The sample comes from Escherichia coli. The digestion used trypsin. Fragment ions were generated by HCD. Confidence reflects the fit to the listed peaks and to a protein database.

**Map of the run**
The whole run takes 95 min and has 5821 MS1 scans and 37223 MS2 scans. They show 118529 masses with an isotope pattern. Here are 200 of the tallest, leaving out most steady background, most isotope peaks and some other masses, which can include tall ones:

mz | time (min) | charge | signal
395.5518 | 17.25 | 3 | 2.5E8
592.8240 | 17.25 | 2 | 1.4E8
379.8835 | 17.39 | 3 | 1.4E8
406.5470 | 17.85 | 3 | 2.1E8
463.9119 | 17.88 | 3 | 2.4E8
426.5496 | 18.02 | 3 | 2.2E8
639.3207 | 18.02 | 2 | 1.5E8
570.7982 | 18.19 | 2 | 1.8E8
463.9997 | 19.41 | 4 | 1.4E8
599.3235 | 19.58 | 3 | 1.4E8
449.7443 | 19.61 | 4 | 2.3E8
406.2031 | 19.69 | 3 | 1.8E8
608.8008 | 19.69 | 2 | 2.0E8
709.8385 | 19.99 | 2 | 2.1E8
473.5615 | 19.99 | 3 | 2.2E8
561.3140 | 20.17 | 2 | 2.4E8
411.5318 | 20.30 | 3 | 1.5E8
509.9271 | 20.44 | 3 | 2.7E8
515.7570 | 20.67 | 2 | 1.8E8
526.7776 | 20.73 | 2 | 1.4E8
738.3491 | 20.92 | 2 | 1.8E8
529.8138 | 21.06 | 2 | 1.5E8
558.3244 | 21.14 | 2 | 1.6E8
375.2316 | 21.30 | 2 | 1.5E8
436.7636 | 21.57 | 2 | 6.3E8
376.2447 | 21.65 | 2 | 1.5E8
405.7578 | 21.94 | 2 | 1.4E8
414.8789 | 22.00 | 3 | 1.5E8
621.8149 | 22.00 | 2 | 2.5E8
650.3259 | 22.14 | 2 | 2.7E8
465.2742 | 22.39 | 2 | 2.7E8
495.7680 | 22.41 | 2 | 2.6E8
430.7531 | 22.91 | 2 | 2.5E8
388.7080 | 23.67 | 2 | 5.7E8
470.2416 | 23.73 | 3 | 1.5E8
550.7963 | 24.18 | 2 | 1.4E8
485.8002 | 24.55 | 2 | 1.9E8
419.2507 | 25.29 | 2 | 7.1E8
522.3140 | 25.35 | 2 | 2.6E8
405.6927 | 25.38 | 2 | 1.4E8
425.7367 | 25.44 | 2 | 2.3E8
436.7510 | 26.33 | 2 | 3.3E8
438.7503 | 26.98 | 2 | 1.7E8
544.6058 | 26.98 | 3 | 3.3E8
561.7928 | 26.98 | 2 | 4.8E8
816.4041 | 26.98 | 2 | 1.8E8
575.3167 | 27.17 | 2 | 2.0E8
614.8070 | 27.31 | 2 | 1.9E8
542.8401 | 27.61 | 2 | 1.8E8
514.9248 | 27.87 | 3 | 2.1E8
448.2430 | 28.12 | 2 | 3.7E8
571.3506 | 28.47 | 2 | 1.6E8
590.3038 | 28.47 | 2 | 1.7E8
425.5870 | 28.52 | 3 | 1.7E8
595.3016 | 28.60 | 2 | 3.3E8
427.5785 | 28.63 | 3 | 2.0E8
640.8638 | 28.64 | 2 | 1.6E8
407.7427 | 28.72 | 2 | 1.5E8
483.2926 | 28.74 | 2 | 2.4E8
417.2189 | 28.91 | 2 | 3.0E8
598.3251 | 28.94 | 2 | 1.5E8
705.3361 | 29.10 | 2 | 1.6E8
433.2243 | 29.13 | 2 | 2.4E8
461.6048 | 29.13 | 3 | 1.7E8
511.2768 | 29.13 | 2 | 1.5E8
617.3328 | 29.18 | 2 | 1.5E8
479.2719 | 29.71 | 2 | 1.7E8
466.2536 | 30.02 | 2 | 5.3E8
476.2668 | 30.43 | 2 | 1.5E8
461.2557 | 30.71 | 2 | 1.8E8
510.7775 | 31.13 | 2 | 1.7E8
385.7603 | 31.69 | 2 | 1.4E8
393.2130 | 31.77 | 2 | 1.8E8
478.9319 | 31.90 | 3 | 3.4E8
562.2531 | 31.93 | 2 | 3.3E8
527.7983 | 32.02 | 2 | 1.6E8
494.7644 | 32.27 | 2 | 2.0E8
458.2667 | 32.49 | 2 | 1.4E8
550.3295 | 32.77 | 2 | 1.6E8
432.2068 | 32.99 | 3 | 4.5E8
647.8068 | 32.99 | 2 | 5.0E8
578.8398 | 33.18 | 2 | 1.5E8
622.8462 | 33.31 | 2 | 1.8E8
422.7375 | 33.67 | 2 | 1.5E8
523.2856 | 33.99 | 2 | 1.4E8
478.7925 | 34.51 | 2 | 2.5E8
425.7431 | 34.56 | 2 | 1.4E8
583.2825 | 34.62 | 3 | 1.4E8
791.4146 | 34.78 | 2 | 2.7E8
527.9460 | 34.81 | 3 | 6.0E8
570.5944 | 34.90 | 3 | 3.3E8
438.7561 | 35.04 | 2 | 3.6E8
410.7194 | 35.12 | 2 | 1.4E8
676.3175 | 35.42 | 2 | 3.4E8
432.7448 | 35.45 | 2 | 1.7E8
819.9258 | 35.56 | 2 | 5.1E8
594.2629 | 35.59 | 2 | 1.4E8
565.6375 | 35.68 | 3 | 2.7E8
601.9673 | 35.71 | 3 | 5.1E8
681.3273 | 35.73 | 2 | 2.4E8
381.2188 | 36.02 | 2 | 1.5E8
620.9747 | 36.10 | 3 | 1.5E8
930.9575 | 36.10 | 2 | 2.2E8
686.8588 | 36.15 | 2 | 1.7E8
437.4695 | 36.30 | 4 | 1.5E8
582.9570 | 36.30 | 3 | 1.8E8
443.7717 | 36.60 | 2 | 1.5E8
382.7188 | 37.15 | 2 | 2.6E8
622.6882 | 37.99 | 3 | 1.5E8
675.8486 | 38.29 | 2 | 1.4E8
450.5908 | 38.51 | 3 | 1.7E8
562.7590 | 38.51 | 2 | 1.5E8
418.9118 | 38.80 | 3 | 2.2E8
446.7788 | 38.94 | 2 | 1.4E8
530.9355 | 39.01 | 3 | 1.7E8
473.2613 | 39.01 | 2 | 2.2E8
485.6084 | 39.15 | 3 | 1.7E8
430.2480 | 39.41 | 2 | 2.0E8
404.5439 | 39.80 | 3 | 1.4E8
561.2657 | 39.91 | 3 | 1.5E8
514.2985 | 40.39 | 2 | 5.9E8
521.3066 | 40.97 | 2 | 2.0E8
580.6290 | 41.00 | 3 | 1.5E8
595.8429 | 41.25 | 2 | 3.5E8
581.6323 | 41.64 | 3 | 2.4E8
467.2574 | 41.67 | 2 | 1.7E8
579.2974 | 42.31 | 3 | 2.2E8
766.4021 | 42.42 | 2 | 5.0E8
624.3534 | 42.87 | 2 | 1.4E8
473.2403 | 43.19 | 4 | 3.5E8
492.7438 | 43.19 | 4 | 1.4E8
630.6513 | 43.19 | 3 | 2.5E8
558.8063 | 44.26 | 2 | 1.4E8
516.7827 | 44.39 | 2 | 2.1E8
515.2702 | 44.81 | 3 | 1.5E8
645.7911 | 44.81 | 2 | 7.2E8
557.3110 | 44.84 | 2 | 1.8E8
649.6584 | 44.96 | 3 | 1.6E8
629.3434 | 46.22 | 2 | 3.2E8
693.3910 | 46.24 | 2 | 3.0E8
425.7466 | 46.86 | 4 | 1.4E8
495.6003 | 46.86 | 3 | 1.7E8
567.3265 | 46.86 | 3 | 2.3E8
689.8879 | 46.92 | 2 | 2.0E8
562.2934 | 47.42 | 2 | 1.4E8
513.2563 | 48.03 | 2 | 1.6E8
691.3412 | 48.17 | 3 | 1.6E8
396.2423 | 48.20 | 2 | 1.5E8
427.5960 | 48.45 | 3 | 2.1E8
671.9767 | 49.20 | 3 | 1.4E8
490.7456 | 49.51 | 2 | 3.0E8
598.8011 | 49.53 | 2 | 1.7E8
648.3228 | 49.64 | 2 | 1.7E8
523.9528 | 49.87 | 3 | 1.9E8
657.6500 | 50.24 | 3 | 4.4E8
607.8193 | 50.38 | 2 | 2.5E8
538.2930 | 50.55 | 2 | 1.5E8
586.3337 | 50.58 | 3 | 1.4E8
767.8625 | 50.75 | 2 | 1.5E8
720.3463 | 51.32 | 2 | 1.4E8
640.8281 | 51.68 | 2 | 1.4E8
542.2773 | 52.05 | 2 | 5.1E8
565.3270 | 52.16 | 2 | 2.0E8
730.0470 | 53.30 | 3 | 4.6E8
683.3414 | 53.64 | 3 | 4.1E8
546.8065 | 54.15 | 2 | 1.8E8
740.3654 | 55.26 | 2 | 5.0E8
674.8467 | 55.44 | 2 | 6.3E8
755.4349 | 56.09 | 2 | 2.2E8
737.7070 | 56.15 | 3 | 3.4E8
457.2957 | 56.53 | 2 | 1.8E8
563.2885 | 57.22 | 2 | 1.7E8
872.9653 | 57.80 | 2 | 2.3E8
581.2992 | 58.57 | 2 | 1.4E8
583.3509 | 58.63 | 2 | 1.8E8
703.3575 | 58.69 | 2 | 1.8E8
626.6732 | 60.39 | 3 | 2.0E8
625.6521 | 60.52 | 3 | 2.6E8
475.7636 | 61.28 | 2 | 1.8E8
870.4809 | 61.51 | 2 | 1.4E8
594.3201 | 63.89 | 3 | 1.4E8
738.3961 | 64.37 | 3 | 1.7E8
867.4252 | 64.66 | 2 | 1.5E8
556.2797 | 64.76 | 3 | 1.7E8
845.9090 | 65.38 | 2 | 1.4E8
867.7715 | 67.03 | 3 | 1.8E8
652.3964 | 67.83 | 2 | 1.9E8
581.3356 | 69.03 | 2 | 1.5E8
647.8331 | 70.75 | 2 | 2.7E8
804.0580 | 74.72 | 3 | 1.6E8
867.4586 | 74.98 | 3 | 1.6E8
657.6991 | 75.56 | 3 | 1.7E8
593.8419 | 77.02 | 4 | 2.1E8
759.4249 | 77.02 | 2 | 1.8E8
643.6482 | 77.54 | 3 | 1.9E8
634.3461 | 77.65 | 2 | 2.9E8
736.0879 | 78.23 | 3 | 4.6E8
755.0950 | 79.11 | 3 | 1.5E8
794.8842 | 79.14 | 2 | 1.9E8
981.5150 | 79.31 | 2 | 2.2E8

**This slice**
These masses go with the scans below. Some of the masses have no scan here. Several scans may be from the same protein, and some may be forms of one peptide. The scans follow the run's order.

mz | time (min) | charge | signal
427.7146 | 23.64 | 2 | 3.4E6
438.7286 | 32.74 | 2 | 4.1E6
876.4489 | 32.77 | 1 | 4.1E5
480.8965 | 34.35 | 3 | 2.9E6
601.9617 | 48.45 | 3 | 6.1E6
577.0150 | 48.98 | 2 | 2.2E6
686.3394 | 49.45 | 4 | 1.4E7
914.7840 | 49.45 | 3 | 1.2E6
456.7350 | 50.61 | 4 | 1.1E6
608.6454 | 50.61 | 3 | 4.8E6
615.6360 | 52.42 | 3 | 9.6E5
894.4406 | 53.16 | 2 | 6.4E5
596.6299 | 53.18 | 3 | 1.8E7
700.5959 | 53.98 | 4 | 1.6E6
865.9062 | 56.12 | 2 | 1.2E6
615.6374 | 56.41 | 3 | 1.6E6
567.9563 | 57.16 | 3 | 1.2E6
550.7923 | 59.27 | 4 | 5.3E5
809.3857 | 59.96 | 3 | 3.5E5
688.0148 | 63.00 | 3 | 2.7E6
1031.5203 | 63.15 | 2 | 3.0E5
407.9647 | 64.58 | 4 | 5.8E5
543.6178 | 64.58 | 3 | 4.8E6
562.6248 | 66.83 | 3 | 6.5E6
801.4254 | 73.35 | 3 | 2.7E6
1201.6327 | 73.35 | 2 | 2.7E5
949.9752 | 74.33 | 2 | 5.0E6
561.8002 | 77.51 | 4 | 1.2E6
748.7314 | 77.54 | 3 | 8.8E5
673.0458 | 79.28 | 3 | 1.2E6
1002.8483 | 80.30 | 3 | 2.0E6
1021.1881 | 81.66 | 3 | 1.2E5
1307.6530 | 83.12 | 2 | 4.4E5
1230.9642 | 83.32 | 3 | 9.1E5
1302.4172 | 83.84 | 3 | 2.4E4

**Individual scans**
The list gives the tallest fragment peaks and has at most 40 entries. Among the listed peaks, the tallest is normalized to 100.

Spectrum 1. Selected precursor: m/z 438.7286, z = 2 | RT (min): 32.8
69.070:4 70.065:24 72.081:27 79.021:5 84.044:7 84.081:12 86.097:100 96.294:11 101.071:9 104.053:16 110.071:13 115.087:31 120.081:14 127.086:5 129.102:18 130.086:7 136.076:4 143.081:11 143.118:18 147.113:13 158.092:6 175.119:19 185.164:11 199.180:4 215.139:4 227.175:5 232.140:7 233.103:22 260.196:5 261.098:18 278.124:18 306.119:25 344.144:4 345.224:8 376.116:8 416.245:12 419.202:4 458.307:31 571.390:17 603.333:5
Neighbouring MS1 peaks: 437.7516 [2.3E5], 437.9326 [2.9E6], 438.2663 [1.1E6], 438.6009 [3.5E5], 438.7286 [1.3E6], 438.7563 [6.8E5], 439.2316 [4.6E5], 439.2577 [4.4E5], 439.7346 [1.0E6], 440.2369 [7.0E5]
Best candidate: AAMEDVLK
Confidence in the match: 99%
Peak labels: V immonium 72.08; E-H2O immonium 84.04; K-NH3 immonium 84.08; L/I immonium 86.10; M immonium 104.05; a2 115.09; y1-H2O 129.10; y1-NH3 130.09; b2 143.08; y1 147.11; y2 260.20; int EDV 344.14; int MED 376.12; y5 603.33

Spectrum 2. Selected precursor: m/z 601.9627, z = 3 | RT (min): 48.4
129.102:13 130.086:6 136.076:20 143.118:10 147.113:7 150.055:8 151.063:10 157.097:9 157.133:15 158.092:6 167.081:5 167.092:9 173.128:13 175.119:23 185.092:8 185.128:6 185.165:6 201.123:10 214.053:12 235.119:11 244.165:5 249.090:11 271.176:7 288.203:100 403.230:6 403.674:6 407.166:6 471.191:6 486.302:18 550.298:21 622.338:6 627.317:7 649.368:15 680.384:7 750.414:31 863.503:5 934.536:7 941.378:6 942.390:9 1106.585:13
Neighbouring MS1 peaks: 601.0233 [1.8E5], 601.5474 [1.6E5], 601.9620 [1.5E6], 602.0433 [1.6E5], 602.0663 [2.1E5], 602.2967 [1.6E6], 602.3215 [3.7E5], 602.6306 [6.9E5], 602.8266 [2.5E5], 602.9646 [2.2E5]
Best candidate: TM(+15.99)NTPHGDAITVFDLR
Confidence in the match: 99%
Peak labels: int AI-CO 157.13; y1-NH3 158.09; int TV-CO 173.13; y1 175.12; b2-CH4SO 185.09; int AI 185.13; int TV 201.12; int PH 235.12; b2 249.09; y2-NH3 271.18; y2 288.20; y3 403.23; int PHGD 407.17; b9++ 471.19; y4 550.30; y5 649.37; y6 750.41; y7 863.50; y8 934.54; b9 941.38; y10 1106.59

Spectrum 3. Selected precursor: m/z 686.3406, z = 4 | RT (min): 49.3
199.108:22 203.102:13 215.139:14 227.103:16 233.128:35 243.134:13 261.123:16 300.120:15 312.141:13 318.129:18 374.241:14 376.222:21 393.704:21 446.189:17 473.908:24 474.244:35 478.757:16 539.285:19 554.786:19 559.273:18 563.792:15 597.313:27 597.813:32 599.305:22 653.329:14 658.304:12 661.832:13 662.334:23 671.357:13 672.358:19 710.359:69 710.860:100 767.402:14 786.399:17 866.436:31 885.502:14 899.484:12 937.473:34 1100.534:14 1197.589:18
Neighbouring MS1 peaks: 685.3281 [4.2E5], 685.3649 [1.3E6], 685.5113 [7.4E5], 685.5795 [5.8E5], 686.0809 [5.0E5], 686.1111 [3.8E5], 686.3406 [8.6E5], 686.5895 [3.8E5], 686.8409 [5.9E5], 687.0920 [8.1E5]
Best candidate: NHGHIINIGSTAGSWPYAGGNVYGATK
Confidence in the match: 90%
Peak labels: y4 376.22; b7++ 393.70; b4 446.19; b9++ 478.76; y5 539.29; b5 559.27; b11-H2O++ 563.79; b6 672.36; b7 786.40; y9 866.44; b8 899.48; y10 937.47; y11 1100.53; y12 1197.59

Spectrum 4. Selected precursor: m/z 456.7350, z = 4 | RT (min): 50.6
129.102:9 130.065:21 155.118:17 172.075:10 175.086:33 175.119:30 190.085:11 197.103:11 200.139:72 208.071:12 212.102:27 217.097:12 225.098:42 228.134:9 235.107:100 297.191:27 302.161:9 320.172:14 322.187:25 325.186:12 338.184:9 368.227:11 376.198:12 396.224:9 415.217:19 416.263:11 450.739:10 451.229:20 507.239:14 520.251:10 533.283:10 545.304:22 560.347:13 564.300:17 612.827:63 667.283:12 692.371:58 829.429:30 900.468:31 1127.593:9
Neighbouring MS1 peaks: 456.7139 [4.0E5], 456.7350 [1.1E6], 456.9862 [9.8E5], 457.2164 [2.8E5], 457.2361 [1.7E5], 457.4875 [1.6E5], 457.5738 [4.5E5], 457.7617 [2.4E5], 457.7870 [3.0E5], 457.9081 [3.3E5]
Best candidate: DFLSHPGGIAHFEQLR
Confidence in the match: 99%
Peak labels: y1 175.12; int SH-CO 197.10; int PGG 212.10; int SH 225.10; int GGI 228.13; a2 235.11; int LSH-H2O 320.17; int IAH 322.19; int PGGI 325.19; int LSH 338.18; int PGGIA 396.22; y6++ 415.22; y3 416.26; y7++ 450.74; int PGGIAH 533.28; y4 545.30; y10++ 564.30; y11++ 612.83; y5 692.37; y6 829.43; y7 900.47; y10 1127.59

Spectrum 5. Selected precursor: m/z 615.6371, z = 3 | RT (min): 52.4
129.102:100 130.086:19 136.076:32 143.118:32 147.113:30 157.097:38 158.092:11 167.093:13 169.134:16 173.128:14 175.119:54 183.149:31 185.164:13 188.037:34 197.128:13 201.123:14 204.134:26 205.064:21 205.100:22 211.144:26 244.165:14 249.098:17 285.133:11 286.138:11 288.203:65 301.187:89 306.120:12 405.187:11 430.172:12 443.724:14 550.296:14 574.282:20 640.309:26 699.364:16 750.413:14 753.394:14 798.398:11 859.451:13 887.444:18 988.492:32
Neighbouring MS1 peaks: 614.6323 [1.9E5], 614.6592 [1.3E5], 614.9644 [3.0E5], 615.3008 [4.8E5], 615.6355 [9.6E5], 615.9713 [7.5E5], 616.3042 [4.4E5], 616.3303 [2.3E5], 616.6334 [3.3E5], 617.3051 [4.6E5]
Best candidate: TMNTPH(+57.02)GDAITVFDLR
Confidence in the match: 30%
Peak labels: y1-NH3 158.09; y1 175.12; a2 205.10; y2 288.20; b4-H2O 430.17; y4 550.30; y12++ 699.36; y6 750.41; y14-NH3++ 798.40

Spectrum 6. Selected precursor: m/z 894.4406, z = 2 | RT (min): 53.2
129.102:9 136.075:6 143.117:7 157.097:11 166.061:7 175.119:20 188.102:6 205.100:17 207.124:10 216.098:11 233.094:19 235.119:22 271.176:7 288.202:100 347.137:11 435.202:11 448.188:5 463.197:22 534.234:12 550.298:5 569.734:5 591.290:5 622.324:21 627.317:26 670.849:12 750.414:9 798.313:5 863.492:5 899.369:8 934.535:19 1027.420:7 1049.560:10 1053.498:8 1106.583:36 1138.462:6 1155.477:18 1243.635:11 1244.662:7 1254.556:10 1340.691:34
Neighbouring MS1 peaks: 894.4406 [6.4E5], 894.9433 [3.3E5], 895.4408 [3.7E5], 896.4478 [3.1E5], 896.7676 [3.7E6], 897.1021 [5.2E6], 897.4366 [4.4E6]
Compared with scan 2, this peptide measures about 16.00 Da lighter. The peaks in common include that scan's y1, y2, y4, y6, y7, y8 and y10. Shifted by that mass, divided by the ion's charge: that scan's b2 to 233.09, b9++ to 463.20.
Best candidate: TMNTPHGDAITVFDLR
Confidence in the match: 99%
Peak labels: y1 175.12; int NT-CO 188.10; a2 205.10; int PH-CO 207.12; int NT 216.10; b2 233.09; int PH 235.12; y2-NH3 271.18; y2 288.20; b3 347.14; b4 448.19; b9++ 463.20; y4 550.30; int PHGDAI 591.29; y11++ 622.32; y12++ 670.85; y6 750.41; y7 863.49; y8 934.54; y9 1049.56; y10 1106.58; y11 1243.64; y12 1340.69

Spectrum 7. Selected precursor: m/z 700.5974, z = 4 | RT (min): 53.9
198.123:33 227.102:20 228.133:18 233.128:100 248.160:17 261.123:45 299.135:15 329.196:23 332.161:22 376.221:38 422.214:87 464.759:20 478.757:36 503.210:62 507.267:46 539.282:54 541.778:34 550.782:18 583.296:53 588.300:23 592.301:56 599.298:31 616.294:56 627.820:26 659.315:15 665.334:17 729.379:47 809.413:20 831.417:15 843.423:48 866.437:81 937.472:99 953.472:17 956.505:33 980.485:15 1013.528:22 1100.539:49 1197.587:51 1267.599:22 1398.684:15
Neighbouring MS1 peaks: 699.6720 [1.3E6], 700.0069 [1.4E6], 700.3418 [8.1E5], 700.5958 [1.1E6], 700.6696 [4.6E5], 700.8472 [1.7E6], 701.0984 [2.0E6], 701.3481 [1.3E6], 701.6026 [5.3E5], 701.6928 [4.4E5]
Relative to scan 3, the neutral mass is about 57.03 Da heavier. The peaks in common include that scan's y4, y5, y9, y10 and y12. Moved by the same mass, divided by the ion's charge: that scan's b4 to 503.21, b5 to 616.29, b6 to 729.38, b7 to 843.42, b7++ to 422.21.
Best candidate: (+57.02)-NHGHIINIGSTAGSWPYAGGNVYGATK
Confidence in the match: 70%
Peak labels: int IN 228.13; int PY-CO 233.13; y2 248.16; int PY 261.12; int PYA 332.16; y4 376.22; b7++ 422.21; b8++ 478.76; b4 503.21; b9++ 507.27; y5 539.28; b10-H2O++ 541.78; b10++ 550.78; a5 588.30; b11-H2O++ 592.30; y12++ 599.30; b5 616.29; b12-H2O++ 627.82; b13++ 665.33; b6 729.38; y8 809.41; b7 843.42; y9 866.44; y10 937.47; b8 956.51; b9 1013.53; y12 1197.59; b25-H2O++ 1267.60; b14-H2O 1398.68

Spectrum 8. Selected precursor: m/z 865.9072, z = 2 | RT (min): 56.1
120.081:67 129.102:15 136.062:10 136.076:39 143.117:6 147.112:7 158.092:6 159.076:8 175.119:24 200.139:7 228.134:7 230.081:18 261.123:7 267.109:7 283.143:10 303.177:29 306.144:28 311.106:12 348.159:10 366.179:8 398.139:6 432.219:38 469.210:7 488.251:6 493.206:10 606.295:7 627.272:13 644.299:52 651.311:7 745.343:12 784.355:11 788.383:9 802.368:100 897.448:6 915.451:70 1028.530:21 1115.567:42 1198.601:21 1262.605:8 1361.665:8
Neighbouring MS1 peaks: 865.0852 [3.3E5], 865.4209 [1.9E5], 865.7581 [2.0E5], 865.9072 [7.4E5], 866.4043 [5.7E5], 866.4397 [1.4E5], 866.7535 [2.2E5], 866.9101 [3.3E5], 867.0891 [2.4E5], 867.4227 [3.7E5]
Best candidate: TGFYM(+15.99)SLIGTPDEQR
Confidence in the match: 99%
Peak labels: F immonium 120.08; Y immonium 136.08; y1-NH3 158.09; b2 159.08; y1 175.12; y2 303.18; b3 306.14; int YM(+15.99) 311.11; int M(+15.99)SL 348.16; int YM(+15.99)S 398.14; y3 432.22; b4 469.21; y5-NH3 627.27; y5 644.30; y6 745.34; y7-H2O 784.36; y7 802.37; y8-H2O 897.45; y8 915.45; y9 1028.53; y10 1115.57; y11-CH4SO 1198.60; y11 1262.61; y12-CH4SO 1361.67

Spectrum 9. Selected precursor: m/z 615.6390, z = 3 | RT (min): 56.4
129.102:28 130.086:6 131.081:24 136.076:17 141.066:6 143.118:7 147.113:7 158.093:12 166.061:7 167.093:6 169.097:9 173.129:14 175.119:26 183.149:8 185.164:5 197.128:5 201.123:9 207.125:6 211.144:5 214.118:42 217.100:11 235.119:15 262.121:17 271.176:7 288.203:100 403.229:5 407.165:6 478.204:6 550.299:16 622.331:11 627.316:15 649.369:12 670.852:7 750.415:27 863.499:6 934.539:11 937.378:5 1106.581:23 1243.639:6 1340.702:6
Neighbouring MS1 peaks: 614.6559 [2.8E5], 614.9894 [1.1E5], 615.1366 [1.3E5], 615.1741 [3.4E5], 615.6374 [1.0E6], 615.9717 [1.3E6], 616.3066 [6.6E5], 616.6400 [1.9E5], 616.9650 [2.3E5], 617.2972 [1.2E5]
Compared with scan 6, this peptide measures about 57.03 Da heavier. Recurring here: scan 6's y6, y7, y8, y10, y11, y11++, y12 and y12++.
Best candidate: (+57.02)-TMNTPHGDAITVFDLR
Confidence in the match: 75%
Peak labels: a1 131.08; y1-NH3 158.09; int TV-CO 173.13; y1 175.12; int TV 201.12; int PH-CO 207.13; int PH 235.12; a2 262.12; y2-NH3 271.18; y2 288.20; y3 403.23; int PHGD 407.17; int PHGDA 478.20; y4 550.30; y11++ 622.33; y5 649.37; y12++ 670.85; y6 750.42; y7 863.50; y8 934.54; y10 1106.58; y11 1243.64; y12 1340.70

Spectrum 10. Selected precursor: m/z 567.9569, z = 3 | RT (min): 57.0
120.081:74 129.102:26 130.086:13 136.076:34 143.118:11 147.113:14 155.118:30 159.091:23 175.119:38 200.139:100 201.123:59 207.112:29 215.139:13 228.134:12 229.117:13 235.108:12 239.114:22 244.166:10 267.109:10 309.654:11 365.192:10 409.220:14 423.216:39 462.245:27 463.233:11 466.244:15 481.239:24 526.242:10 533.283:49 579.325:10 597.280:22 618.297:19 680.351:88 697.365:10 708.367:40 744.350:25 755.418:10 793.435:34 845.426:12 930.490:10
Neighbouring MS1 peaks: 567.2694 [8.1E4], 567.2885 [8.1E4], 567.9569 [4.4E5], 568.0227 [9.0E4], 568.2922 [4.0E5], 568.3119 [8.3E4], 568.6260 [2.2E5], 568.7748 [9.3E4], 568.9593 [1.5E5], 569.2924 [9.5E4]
Best candidate: (+57.02)-GIHTLEHLFAGFM(+15.99)R
Confidence in the match: 70%
Peak labels: F immonium 120.08; y1 175.12; a2 200.14; b2 228.13; b3 365.19; b7++ 423.22; y4-CH4SO 462.25; b4 466.24; int HTLE 481.24; y4 526.24; y5-CH4SO 533.28; b5 579.33; y5 597.28; y6-CH4SO 680.35; b6 708.37; y6 744.35; y7-CH4SO 793.44; b7 845.43; y8-CH4SO 930.49

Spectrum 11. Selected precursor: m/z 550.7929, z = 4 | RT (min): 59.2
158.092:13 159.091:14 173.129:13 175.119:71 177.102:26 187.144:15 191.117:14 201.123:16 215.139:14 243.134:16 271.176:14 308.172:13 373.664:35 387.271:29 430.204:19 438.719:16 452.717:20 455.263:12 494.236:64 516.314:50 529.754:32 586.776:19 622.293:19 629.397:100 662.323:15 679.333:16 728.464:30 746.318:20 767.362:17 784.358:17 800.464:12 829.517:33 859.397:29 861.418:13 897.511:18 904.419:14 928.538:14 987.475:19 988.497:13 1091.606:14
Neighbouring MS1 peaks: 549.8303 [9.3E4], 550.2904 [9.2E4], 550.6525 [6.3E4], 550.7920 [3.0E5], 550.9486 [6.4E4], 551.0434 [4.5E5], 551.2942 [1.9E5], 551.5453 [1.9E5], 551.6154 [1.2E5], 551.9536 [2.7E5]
Best candidate: (+57.02)-LHGHEDLQANAQTVLEVLR
Confidence in the match: 40%
Runners-up: LH(+57.02)GHEDLQANAQTVLEVLR, probability 30%
The fragments leave the site open.
Peak labels for the leading candidate: y1-NH3 158.09; int TV-CO 173.13; y1 175.12; int TV 201.12; int LE-CO 215.14; int LE 243.13; y2-NH3 271.18; b2 308.17; b6++ 373.66; y3 387.27; b7++ 430.20; b8++ 494.24; y4 516.31; b9++ 529.75; b10++ 586.78; b11++ 622.29; y5 629.40; y6 728.46; b6 746.32; y7 829.52; b7 859.40

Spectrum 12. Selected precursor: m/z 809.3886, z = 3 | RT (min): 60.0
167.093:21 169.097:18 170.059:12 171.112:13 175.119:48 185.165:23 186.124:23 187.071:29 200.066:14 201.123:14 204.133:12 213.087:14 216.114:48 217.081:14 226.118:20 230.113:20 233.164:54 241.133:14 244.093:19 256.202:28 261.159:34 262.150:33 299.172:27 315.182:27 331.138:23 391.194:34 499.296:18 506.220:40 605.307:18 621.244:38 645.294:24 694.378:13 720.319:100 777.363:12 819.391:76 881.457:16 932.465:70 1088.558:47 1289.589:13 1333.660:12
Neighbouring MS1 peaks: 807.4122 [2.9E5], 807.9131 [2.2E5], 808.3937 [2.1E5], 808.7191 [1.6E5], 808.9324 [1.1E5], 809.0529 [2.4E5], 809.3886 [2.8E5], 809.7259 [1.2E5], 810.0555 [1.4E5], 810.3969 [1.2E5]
Best candidate: unassigned

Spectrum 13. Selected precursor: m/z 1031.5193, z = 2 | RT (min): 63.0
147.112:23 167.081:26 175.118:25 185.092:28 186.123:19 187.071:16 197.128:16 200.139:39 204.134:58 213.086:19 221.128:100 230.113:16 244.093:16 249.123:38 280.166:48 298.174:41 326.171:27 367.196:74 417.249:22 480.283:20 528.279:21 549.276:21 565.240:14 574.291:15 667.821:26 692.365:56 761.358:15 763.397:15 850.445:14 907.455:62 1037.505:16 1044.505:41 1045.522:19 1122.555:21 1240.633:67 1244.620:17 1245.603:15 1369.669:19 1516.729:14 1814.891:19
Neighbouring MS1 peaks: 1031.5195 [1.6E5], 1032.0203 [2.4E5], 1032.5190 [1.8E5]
Best candidate: TFPSLFEPVHGSAPDIYGK
Confidence in the match: 99%
Peak labels: y1 147.11; int PS-H2O 167.08; int PS 185.09; y2-H2O 186.12; int PV 197.13; y2 204.13; int PD 213.09; a2 221.13; b2 249.12; int PSL-H2O 280.17; int PSL 298.17; int EPV 326.17; y3 367.20; y4 480.28; b5-H2O 528.28; int PVHGSA 549.28; y6 692.37; y7 763.40; y8 850.45; y9 907.46; y10 1044.51; y12 1240.63; y13 1369.67; y14 1516.73

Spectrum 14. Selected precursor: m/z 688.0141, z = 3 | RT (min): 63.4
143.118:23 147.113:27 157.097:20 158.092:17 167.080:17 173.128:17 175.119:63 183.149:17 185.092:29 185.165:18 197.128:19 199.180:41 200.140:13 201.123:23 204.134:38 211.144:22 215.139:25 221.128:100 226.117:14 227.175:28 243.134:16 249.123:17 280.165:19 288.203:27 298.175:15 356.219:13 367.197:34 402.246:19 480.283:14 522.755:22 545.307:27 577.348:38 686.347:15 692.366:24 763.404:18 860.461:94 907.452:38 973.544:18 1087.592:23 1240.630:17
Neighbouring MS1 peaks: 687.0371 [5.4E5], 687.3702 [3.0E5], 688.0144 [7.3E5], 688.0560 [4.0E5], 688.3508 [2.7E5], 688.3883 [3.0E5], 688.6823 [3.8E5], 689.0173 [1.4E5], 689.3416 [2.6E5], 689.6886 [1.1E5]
The same neutral mass as scan 13, in a different charge state and at about the same time. Recurring here: scan 13's y1, y2, y3, y4, y6, y7, y9 and y12.
Best candidate: TFPSLFEPVHGSAPDIYGK
Confidence in the match: 99%
Peak labels: y1 147.11; y2 204.13; a2 221.13; b2 249.12; int PSL-H2O 280.17; int PSL 298.18; y3 367.20; y4 480.28; y10++ 522.76; y6 692.37; y7 763.40; y9 907.45; y12 1240.63

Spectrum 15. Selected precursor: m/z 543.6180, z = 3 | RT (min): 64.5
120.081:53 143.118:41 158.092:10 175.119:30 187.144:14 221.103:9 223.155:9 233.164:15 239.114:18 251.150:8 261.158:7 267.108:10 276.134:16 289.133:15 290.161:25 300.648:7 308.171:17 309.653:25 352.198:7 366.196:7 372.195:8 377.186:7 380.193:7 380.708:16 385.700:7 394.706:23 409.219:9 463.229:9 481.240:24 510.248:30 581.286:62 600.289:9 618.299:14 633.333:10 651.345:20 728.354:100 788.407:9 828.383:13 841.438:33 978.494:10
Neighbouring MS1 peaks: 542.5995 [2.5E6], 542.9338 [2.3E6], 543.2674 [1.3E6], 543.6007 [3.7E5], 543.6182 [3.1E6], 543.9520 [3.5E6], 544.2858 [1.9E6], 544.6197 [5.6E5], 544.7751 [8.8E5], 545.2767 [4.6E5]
Best candidate: GIHTLEHLFAGFMR
Confidence in the match: 99%
Peak labels: F immonium 120.08; a2 143.12; y1-NH3 158.09; y1 175.12; int HT-H2O 221.10; int IH-CO 223.16; int LF-CO 233.16; int HT 239.11; int IH 251.15; int LF 261.16; int EH 267.11; int FAG 276.13; y2-NH3 289.13; b3-H2O 290.16; b3 308.17; int IHT 352.20; int LEH 380.19; b7-H2O++ 385.70; b7++ 394.71; b4 409.22; y8-NH3++ 481.24; y4 510.25; y5 581.29; b6-H2O 633.33; b6 651.35; y6 728.35; b7 788.41; y7 841.44; y8 978.49

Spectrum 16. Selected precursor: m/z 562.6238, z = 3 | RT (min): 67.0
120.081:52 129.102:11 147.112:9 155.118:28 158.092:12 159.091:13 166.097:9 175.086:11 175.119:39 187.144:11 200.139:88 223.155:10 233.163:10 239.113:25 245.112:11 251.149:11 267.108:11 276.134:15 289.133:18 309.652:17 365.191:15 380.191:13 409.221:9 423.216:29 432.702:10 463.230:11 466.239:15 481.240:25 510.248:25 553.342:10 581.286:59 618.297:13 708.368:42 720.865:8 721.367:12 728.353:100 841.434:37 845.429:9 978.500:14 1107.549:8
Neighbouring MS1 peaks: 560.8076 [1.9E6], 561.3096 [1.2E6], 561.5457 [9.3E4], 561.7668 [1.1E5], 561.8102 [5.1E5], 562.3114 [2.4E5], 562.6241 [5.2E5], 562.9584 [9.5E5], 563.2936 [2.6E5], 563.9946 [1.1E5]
Relative to scan 15, the neutral mass is about 57.02 Da heavier. Shared peaks include scan 15's y1, y4, y5, y6, y7 and y8. Moved by the same mass, divided by the ion's charge: scan 15's b3 to 365.19, b4 to 466.24, b6 to 708.37, b7 to 845.43, b7++ to 423.22.
Best candidate: (+57.02)-GIHTLEHLFAGFMR
Confidence in the match: 60%
Runners-up: GIH(+57.02)TLEHLFAGFMR, probability 10%
The fragments leave the site open.
Peak labels for the leading candidate: F immonium 120.08; y1-NH3 158.09; y1 175.12; a2 200.14; int IH-CO 223.16; int HT 239.11; int IH 251.15; int EH 267.11; int FAG 276.13; y2-NH3 289.13; b3 365.19; int LEH 380.19; b7++ 423.22; b4 466.24; y8-NH3++ 481.24; y4 510.25; y5 581.29; b6 708.37; y12-H2O++ 720.87; y12-H2O++ isotope 721.37; y6 728.35; y7 841.43; b7 845.43; y8 978.50; y9 1107.55

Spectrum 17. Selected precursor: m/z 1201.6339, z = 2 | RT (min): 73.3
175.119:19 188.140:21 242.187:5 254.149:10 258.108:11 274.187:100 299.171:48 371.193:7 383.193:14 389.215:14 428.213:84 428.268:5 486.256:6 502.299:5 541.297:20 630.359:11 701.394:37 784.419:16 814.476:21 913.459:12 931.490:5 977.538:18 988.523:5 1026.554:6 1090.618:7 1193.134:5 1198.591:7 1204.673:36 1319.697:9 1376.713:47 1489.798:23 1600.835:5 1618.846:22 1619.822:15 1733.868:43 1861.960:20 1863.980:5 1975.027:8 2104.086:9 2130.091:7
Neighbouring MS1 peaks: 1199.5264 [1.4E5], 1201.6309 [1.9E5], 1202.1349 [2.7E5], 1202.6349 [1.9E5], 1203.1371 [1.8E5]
Best candidate: (+57.02)-LQELKDELGDNLYIAQLDVR
Confidence in the match: 75%
Peak labels: y1 175.12; int LK 242.19; int QE 258.11; y2 274.19; b2 299.17; int QEL 371.19; y3 389.22; b3 428.21; int ELKD 486.26; y4 502.30; b4 541.30; y5 630.36; y6 701.39; b6 784.42; y7 814.48; b7 913.46; y16++ 931.49; y8 977.54; b8 1026.55; y9 1090.62; b10 1198.59; y10 1204.67; y11 1319.70; y12 1376.71; y13 1489.80; y14-H2O 1600.84; y14 1618.85; y15 1733.87; y16 1861.96; y17 1975.03; y18 2104.09

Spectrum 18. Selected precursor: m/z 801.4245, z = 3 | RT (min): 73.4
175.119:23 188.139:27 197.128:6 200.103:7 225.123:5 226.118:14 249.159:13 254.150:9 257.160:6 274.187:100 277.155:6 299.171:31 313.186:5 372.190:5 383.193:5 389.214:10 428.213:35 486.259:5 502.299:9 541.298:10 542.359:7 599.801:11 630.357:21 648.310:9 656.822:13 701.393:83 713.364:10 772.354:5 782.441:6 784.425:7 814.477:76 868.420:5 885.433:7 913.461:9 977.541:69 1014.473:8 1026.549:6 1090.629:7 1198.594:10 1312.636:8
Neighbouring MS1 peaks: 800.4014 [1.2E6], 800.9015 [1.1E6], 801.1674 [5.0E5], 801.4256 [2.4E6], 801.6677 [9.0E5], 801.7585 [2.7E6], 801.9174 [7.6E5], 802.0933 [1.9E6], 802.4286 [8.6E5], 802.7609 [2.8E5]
Best candidate: (+57.02)-LQELKDELGDNLYIAQLDVR
Confidence in the match: 70%
Peak labels: y1 175.12; int AQ 200.10; int LY-CO 249.16; y2-NH3 257.16; y2 274.19; int LY 277.16; b2 299.17; int IAQ 313.19; y3-NH3 372.19; y3 389.21; b3 428.21; int ELKD 486.26; y4 502.30; b4 541.30; b10++ 599.80; y5 630.36; b11-NH3++ 648.31; b11++ 656.82; y6 701.39; b12++ 713.36; b6 784.43; y7 814.48; b7 913.46; y8 977.54; b8 1026.55; y9 1090.63; b10 1198.59; b11 1312.64

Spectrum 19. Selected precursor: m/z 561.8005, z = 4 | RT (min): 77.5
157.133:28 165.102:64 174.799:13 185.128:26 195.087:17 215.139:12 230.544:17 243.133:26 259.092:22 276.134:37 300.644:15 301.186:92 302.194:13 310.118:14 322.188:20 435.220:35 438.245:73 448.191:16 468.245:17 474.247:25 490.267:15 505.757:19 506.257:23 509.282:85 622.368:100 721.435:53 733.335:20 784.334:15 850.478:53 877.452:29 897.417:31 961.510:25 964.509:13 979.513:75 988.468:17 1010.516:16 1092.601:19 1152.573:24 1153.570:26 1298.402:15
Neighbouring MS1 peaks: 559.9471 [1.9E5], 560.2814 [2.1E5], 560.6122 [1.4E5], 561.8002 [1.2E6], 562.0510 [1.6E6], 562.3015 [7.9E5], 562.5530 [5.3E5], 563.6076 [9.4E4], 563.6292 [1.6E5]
Best candidate: FQQAHN(+0.98)GILAAIEEVIAHGPK
Confidence in the match: 95%
Peak labels: int LA-CO 157.13; int LA 185.13; int HG 195.09; int IE-CO 215.14; int IE 243.13; int EE 259.09; b2 276.13; y3 301.19; int IAH 322.19; y4 438.25; y9++ 490.27; b9++ 505.76; b9++ isotope 506.26; y5 509.28; y6 622.37; y7 721.44; b7 784.33; y8 850.48; b8 897.42; y9-H2O 961.51; y9 979.51; b9 1010.52; y10 1092.60; b11 1152.57; b11 isotope 1153.57

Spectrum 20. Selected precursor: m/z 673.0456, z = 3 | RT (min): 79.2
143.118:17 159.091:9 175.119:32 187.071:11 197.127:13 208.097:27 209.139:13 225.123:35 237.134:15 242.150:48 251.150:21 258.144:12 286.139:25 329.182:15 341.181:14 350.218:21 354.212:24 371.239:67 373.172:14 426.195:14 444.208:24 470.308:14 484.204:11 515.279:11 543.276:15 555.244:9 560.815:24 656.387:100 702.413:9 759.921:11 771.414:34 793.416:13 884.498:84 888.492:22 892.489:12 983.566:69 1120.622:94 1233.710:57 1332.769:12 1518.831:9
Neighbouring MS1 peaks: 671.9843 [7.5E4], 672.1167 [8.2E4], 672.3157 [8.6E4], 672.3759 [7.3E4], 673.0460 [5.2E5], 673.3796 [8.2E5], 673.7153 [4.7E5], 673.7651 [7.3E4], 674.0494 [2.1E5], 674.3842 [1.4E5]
Best candidate: LQSGIDAVLHVLDWVPVR
Confidence in the match: 99%
Peak labels: W immonium 159.09; y1 175.12; int DA 187.07; int VP 197.13; int HV-CO 209.14; b2-NH3 225.12; int HV 237.13; b2 242.15; int LH 251.15; int SGI 258.14; int GID 286.14; b3 329.18; int VLH 350.22; y3-NH3 354.21; y3 371.24; int SGID 373.17; y4 470.31; y9++ 560.82; y5 656.39; y12++ 702.41; y13++ 759.92; y6 771.41; y7 884.50; y16++ 888.49; y8 983.57; y9 1120.62; y10 1233.71; y11 1332.77; y13 1518.83

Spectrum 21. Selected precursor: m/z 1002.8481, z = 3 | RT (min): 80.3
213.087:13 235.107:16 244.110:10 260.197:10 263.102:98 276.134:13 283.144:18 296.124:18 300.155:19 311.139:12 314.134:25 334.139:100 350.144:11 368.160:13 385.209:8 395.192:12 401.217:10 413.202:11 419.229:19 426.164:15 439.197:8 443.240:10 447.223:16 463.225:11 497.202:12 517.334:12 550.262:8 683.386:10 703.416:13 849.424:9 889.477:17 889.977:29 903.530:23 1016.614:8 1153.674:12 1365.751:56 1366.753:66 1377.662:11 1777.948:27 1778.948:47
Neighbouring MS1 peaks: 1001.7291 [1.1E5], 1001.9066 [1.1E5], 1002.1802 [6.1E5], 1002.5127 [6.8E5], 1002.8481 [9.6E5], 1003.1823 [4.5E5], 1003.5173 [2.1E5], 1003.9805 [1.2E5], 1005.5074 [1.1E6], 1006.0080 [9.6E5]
Best candidate: FDAIYFGAVGWPDTVPDHISLWGSLLK picked at isotope +2
Confidence in the match: 90%
Peak labels: int PD 213.09; a2 235.11; int GW 244.11; y2 260.20; b2 263.10; int FGA 276.13; int YF-CO 283.14; int PDT-H2O 296.12; int DAI 300.16; int YF 311.14; int PDT 314.13; b3 334.14; int PDH 350.14; int YFG 368.16; int PDTV 413.20; a4 419.23; int YFGA 439.20; b4 447.22; y5 517.33; int PDHIS 550.26; y12++ 683.39; y6 703.42; y16++ 889.48; y16++ isotope 889.98; y8 903.53; y9 1016.61; y10 1153.67; y12 1365.75; y12 isotope 1366.75; y16 1777.95; y16 isotope 1778.95

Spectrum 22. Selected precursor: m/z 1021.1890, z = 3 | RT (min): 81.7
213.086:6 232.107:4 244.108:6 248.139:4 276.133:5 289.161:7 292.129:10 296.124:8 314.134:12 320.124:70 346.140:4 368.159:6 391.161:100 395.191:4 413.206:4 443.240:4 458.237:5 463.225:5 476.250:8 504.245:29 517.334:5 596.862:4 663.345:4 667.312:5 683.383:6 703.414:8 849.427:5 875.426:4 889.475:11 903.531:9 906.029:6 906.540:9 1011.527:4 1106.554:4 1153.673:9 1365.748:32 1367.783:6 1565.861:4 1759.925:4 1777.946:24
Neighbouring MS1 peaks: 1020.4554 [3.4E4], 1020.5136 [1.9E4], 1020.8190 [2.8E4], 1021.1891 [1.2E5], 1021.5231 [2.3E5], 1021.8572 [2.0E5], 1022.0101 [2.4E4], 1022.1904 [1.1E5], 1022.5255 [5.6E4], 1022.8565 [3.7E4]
Best candidate: (+57.02)-FDAIYFGAVGWPDTVPDHISLWGSLLK
Confidence in the match: 40%
Peak labels: int PD 213.09; int GW 244.11; int FGA 276.13; a2 292.13; int PDT-H2O 296.12; int PDT 314.13; b2 320.12; int YFG 368.16; b3 391.16; int PDTV 413.21; a4 476.25; b4 504.25; y5 517.33; int PDHISL 663.35; b5 667.31; y12++ 683.38; y6 703.41; y16++ 889.48; y8 903.53; y10 1153.67; y12 1365.75; y14 1565.86; y16-H2O 1759.93; y16 1777.95

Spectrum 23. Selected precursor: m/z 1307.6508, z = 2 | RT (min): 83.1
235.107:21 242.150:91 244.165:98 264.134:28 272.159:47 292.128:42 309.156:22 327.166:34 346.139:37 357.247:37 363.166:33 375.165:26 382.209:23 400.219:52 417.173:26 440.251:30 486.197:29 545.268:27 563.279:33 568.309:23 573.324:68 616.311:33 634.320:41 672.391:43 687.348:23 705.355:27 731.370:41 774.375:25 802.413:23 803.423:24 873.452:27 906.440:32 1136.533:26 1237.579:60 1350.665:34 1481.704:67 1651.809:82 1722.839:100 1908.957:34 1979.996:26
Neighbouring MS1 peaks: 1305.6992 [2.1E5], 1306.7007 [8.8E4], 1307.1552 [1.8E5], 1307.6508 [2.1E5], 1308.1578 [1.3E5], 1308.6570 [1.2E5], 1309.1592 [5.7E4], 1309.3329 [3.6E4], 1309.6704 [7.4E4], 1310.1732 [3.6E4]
Best candidate: unidentified

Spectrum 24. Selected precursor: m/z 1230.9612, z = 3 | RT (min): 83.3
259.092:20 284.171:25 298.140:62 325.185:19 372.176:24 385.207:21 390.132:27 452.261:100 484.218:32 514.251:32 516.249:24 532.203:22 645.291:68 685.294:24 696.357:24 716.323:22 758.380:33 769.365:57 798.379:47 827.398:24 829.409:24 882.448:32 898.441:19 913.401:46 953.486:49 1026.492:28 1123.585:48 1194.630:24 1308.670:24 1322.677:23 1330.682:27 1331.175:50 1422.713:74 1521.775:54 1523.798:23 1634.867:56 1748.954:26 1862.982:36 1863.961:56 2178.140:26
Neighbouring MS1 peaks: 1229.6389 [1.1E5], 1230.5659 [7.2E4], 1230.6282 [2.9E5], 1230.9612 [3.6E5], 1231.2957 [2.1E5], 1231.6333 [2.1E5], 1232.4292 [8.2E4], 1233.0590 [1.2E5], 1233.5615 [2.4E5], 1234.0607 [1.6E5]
Best candidate: AIEEMLASLPAEWC(+57.02)NIDILVNNAGLALGMEPAHK
Confidence in the match: 85%
Peak labels: int EE 259.09; y2 284.17; int PAE 298.14; int IEE 372.18; int EEM 390.13; y4 452.26; int PAEW 484.22; b7 758.38; y7 769.37; b8-H2O 827.40; y8 882.45; y9 953.49; y11 1123.59; y12 1194.63; y13 1308.67; y14 1422.71; y15 1521.78; y16 1634.87; y18 1862.98

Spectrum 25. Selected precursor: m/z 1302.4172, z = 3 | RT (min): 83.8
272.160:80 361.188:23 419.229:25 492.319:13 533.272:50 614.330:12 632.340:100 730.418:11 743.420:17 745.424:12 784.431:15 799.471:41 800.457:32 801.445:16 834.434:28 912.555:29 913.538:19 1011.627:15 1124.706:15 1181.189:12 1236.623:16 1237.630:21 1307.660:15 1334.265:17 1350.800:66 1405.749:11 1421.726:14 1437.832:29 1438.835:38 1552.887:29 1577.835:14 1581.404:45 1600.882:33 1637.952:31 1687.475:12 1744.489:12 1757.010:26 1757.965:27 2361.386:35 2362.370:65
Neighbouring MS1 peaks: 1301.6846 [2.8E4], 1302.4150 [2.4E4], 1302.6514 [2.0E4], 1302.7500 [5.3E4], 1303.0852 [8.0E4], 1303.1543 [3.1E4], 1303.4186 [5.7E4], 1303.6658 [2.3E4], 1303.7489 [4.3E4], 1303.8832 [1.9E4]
Best candidate: (+57.02)-TLFNVLGPLINPAHPPLALIGVYSPELVLPIAETLR
Confidence in the match: 40%
Peak labels: b2 272.16; int FNV 361.19; b3 419.23; int PPLAL 492.32; b4 533.27; b5-H2O 614.33; b5 632.34; b6 745.42; b7-H2O 784.43; y7 799.47; y8 912.56; y9 1011.63; y10 1124.71; y22++ 1181.19; y12 1350.80; y13 1437.83; y13 isotope 1438.84; y14 1600.88; y22 2361.39

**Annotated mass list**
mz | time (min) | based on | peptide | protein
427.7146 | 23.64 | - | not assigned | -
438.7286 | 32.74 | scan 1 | AAMEDVLK | luxS
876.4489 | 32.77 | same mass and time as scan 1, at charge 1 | AAMEDVLK | luxS
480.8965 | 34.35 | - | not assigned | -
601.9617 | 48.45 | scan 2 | TM(+15.99)NTPHGDAITVFDLR | luxS
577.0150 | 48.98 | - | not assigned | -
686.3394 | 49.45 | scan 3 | NHGHIINIGSTAGSWPYAGGNVYGATK | ydfG
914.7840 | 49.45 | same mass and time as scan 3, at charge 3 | NHGHIINIGSTAGSWPYAGGNVYGATK | ydfG
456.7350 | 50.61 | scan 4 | DFLSHPGGIAHFEQLR | nanR
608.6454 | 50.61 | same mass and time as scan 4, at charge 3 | DFLSHPGGIAHFEQLR | nanR
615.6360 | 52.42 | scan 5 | TMNTPH(+57.02)GDAITVFDLR (only a guess) | luxS, if the peptide is right
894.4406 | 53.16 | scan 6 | TMNTPHGDAITVFDLR | luxS
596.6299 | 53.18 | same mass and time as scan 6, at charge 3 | TMNTPHGDAITVFDLR | luxS
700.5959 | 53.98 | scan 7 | (+57.02)-NHGHIINIGSTAGSWPYAGGNVYGATK (uncertain) | ydfG, if the peptide is right
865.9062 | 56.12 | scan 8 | TGFYM(+15.99)SLIGTPDEQR | luxS
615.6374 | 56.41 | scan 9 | (+57.02)-TMNTPHGDAITVFDLR (uncertain) | luxS, if the peptide is right
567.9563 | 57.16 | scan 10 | (+57.02)-GIHTLEHLFAGFM(+15.99)R (uncertain) | luxS, if the peptide is right
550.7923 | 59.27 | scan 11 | (+57.02)-LHGHEDLQANAQTVLEVLR (only a guess) | trpGD, if the peptide is right
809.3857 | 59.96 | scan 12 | not assigned | -
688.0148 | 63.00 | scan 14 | TFPSLFEPVHGSAPDIYGK | dmlA
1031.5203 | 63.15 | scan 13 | TFPSLFEPVHGSAPDIYGK | dmlA
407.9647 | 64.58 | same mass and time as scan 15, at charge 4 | GIHTLEHLFAGFMR | luxS
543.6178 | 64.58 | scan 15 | GIHTLEHLFAGFMR | luxS
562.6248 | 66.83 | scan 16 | (+57.02)-GIHTLEHLFAGFMR (uncertain) | luxS, if the peptide is right
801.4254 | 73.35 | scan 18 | (+57.02)-LQELKDELGDNLYIAQLDVR (uncertain) | ydfG, if the peptide is right
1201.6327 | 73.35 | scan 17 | (+57.02)-LQELKDELGDNLYIAQLDVR (uncertain) | ydfG, if the peptide is right
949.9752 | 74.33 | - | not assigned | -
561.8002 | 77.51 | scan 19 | FQQAHN(+0.98)GILAAIEEVIAHGPK | dmlA
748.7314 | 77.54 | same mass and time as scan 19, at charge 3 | FQQAHN(+0.98)GILAAIEEVIAHGPK | dmlA
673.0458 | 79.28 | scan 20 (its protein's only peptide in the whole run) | LQSGIDAVLHVLDWVPVR | ampE (rests on one peptide)
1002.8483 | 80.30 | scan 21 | FDAIYFGAVGWPDTVPDHISLWGSLLK picked at isotope +2 | dmlA
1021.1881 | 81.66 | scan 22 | (+57.02)-FDAIYFGAVGWPDTVPDHISLWGSLLK (only a guess) | dmlA, if the peptide is right
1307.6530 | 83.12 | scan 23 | not assigned | -
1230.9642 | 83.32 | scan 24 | AIEEMLASLPAEWC(+57.02)NIDILVNNAGLALGMEPAHK | ydfG
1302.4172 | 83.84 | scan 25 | (+57.02)-TLFNVLGPLINPAHPPLALIGVYSPELVLPIAETLR (only a guess) | trpGD, if the peptide is right

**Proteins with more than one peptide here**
- Scans 1, 2, 6, 8 and 15: 4 peptides of S-ribosylhomocysteine lyase (luxS, Q8X902). These scans cover residues 24-39, 52-65, 85-99 and 106-113 of its 171 residues. Scans 5, 9, 10 and 16 may belong here too.
- Scans 3 and 24: 2 peptides of NADP-dependent 3-hydroxy acid dehydrogenase YdfG (ydfG, P39831). These scans cover residues 60-93 and 125-151 of its 248 residues. Scans 7, 17 and 18 may belong here too.
- Scans 13, 14, 19 and 21: 3 peptides of D-malate dehydrogenase [decarboxylating] (dmlA, P76251). These scans cover residues 69-95, 274-292 and 318-338 of its 361 residues. Scan 22 may belong here too.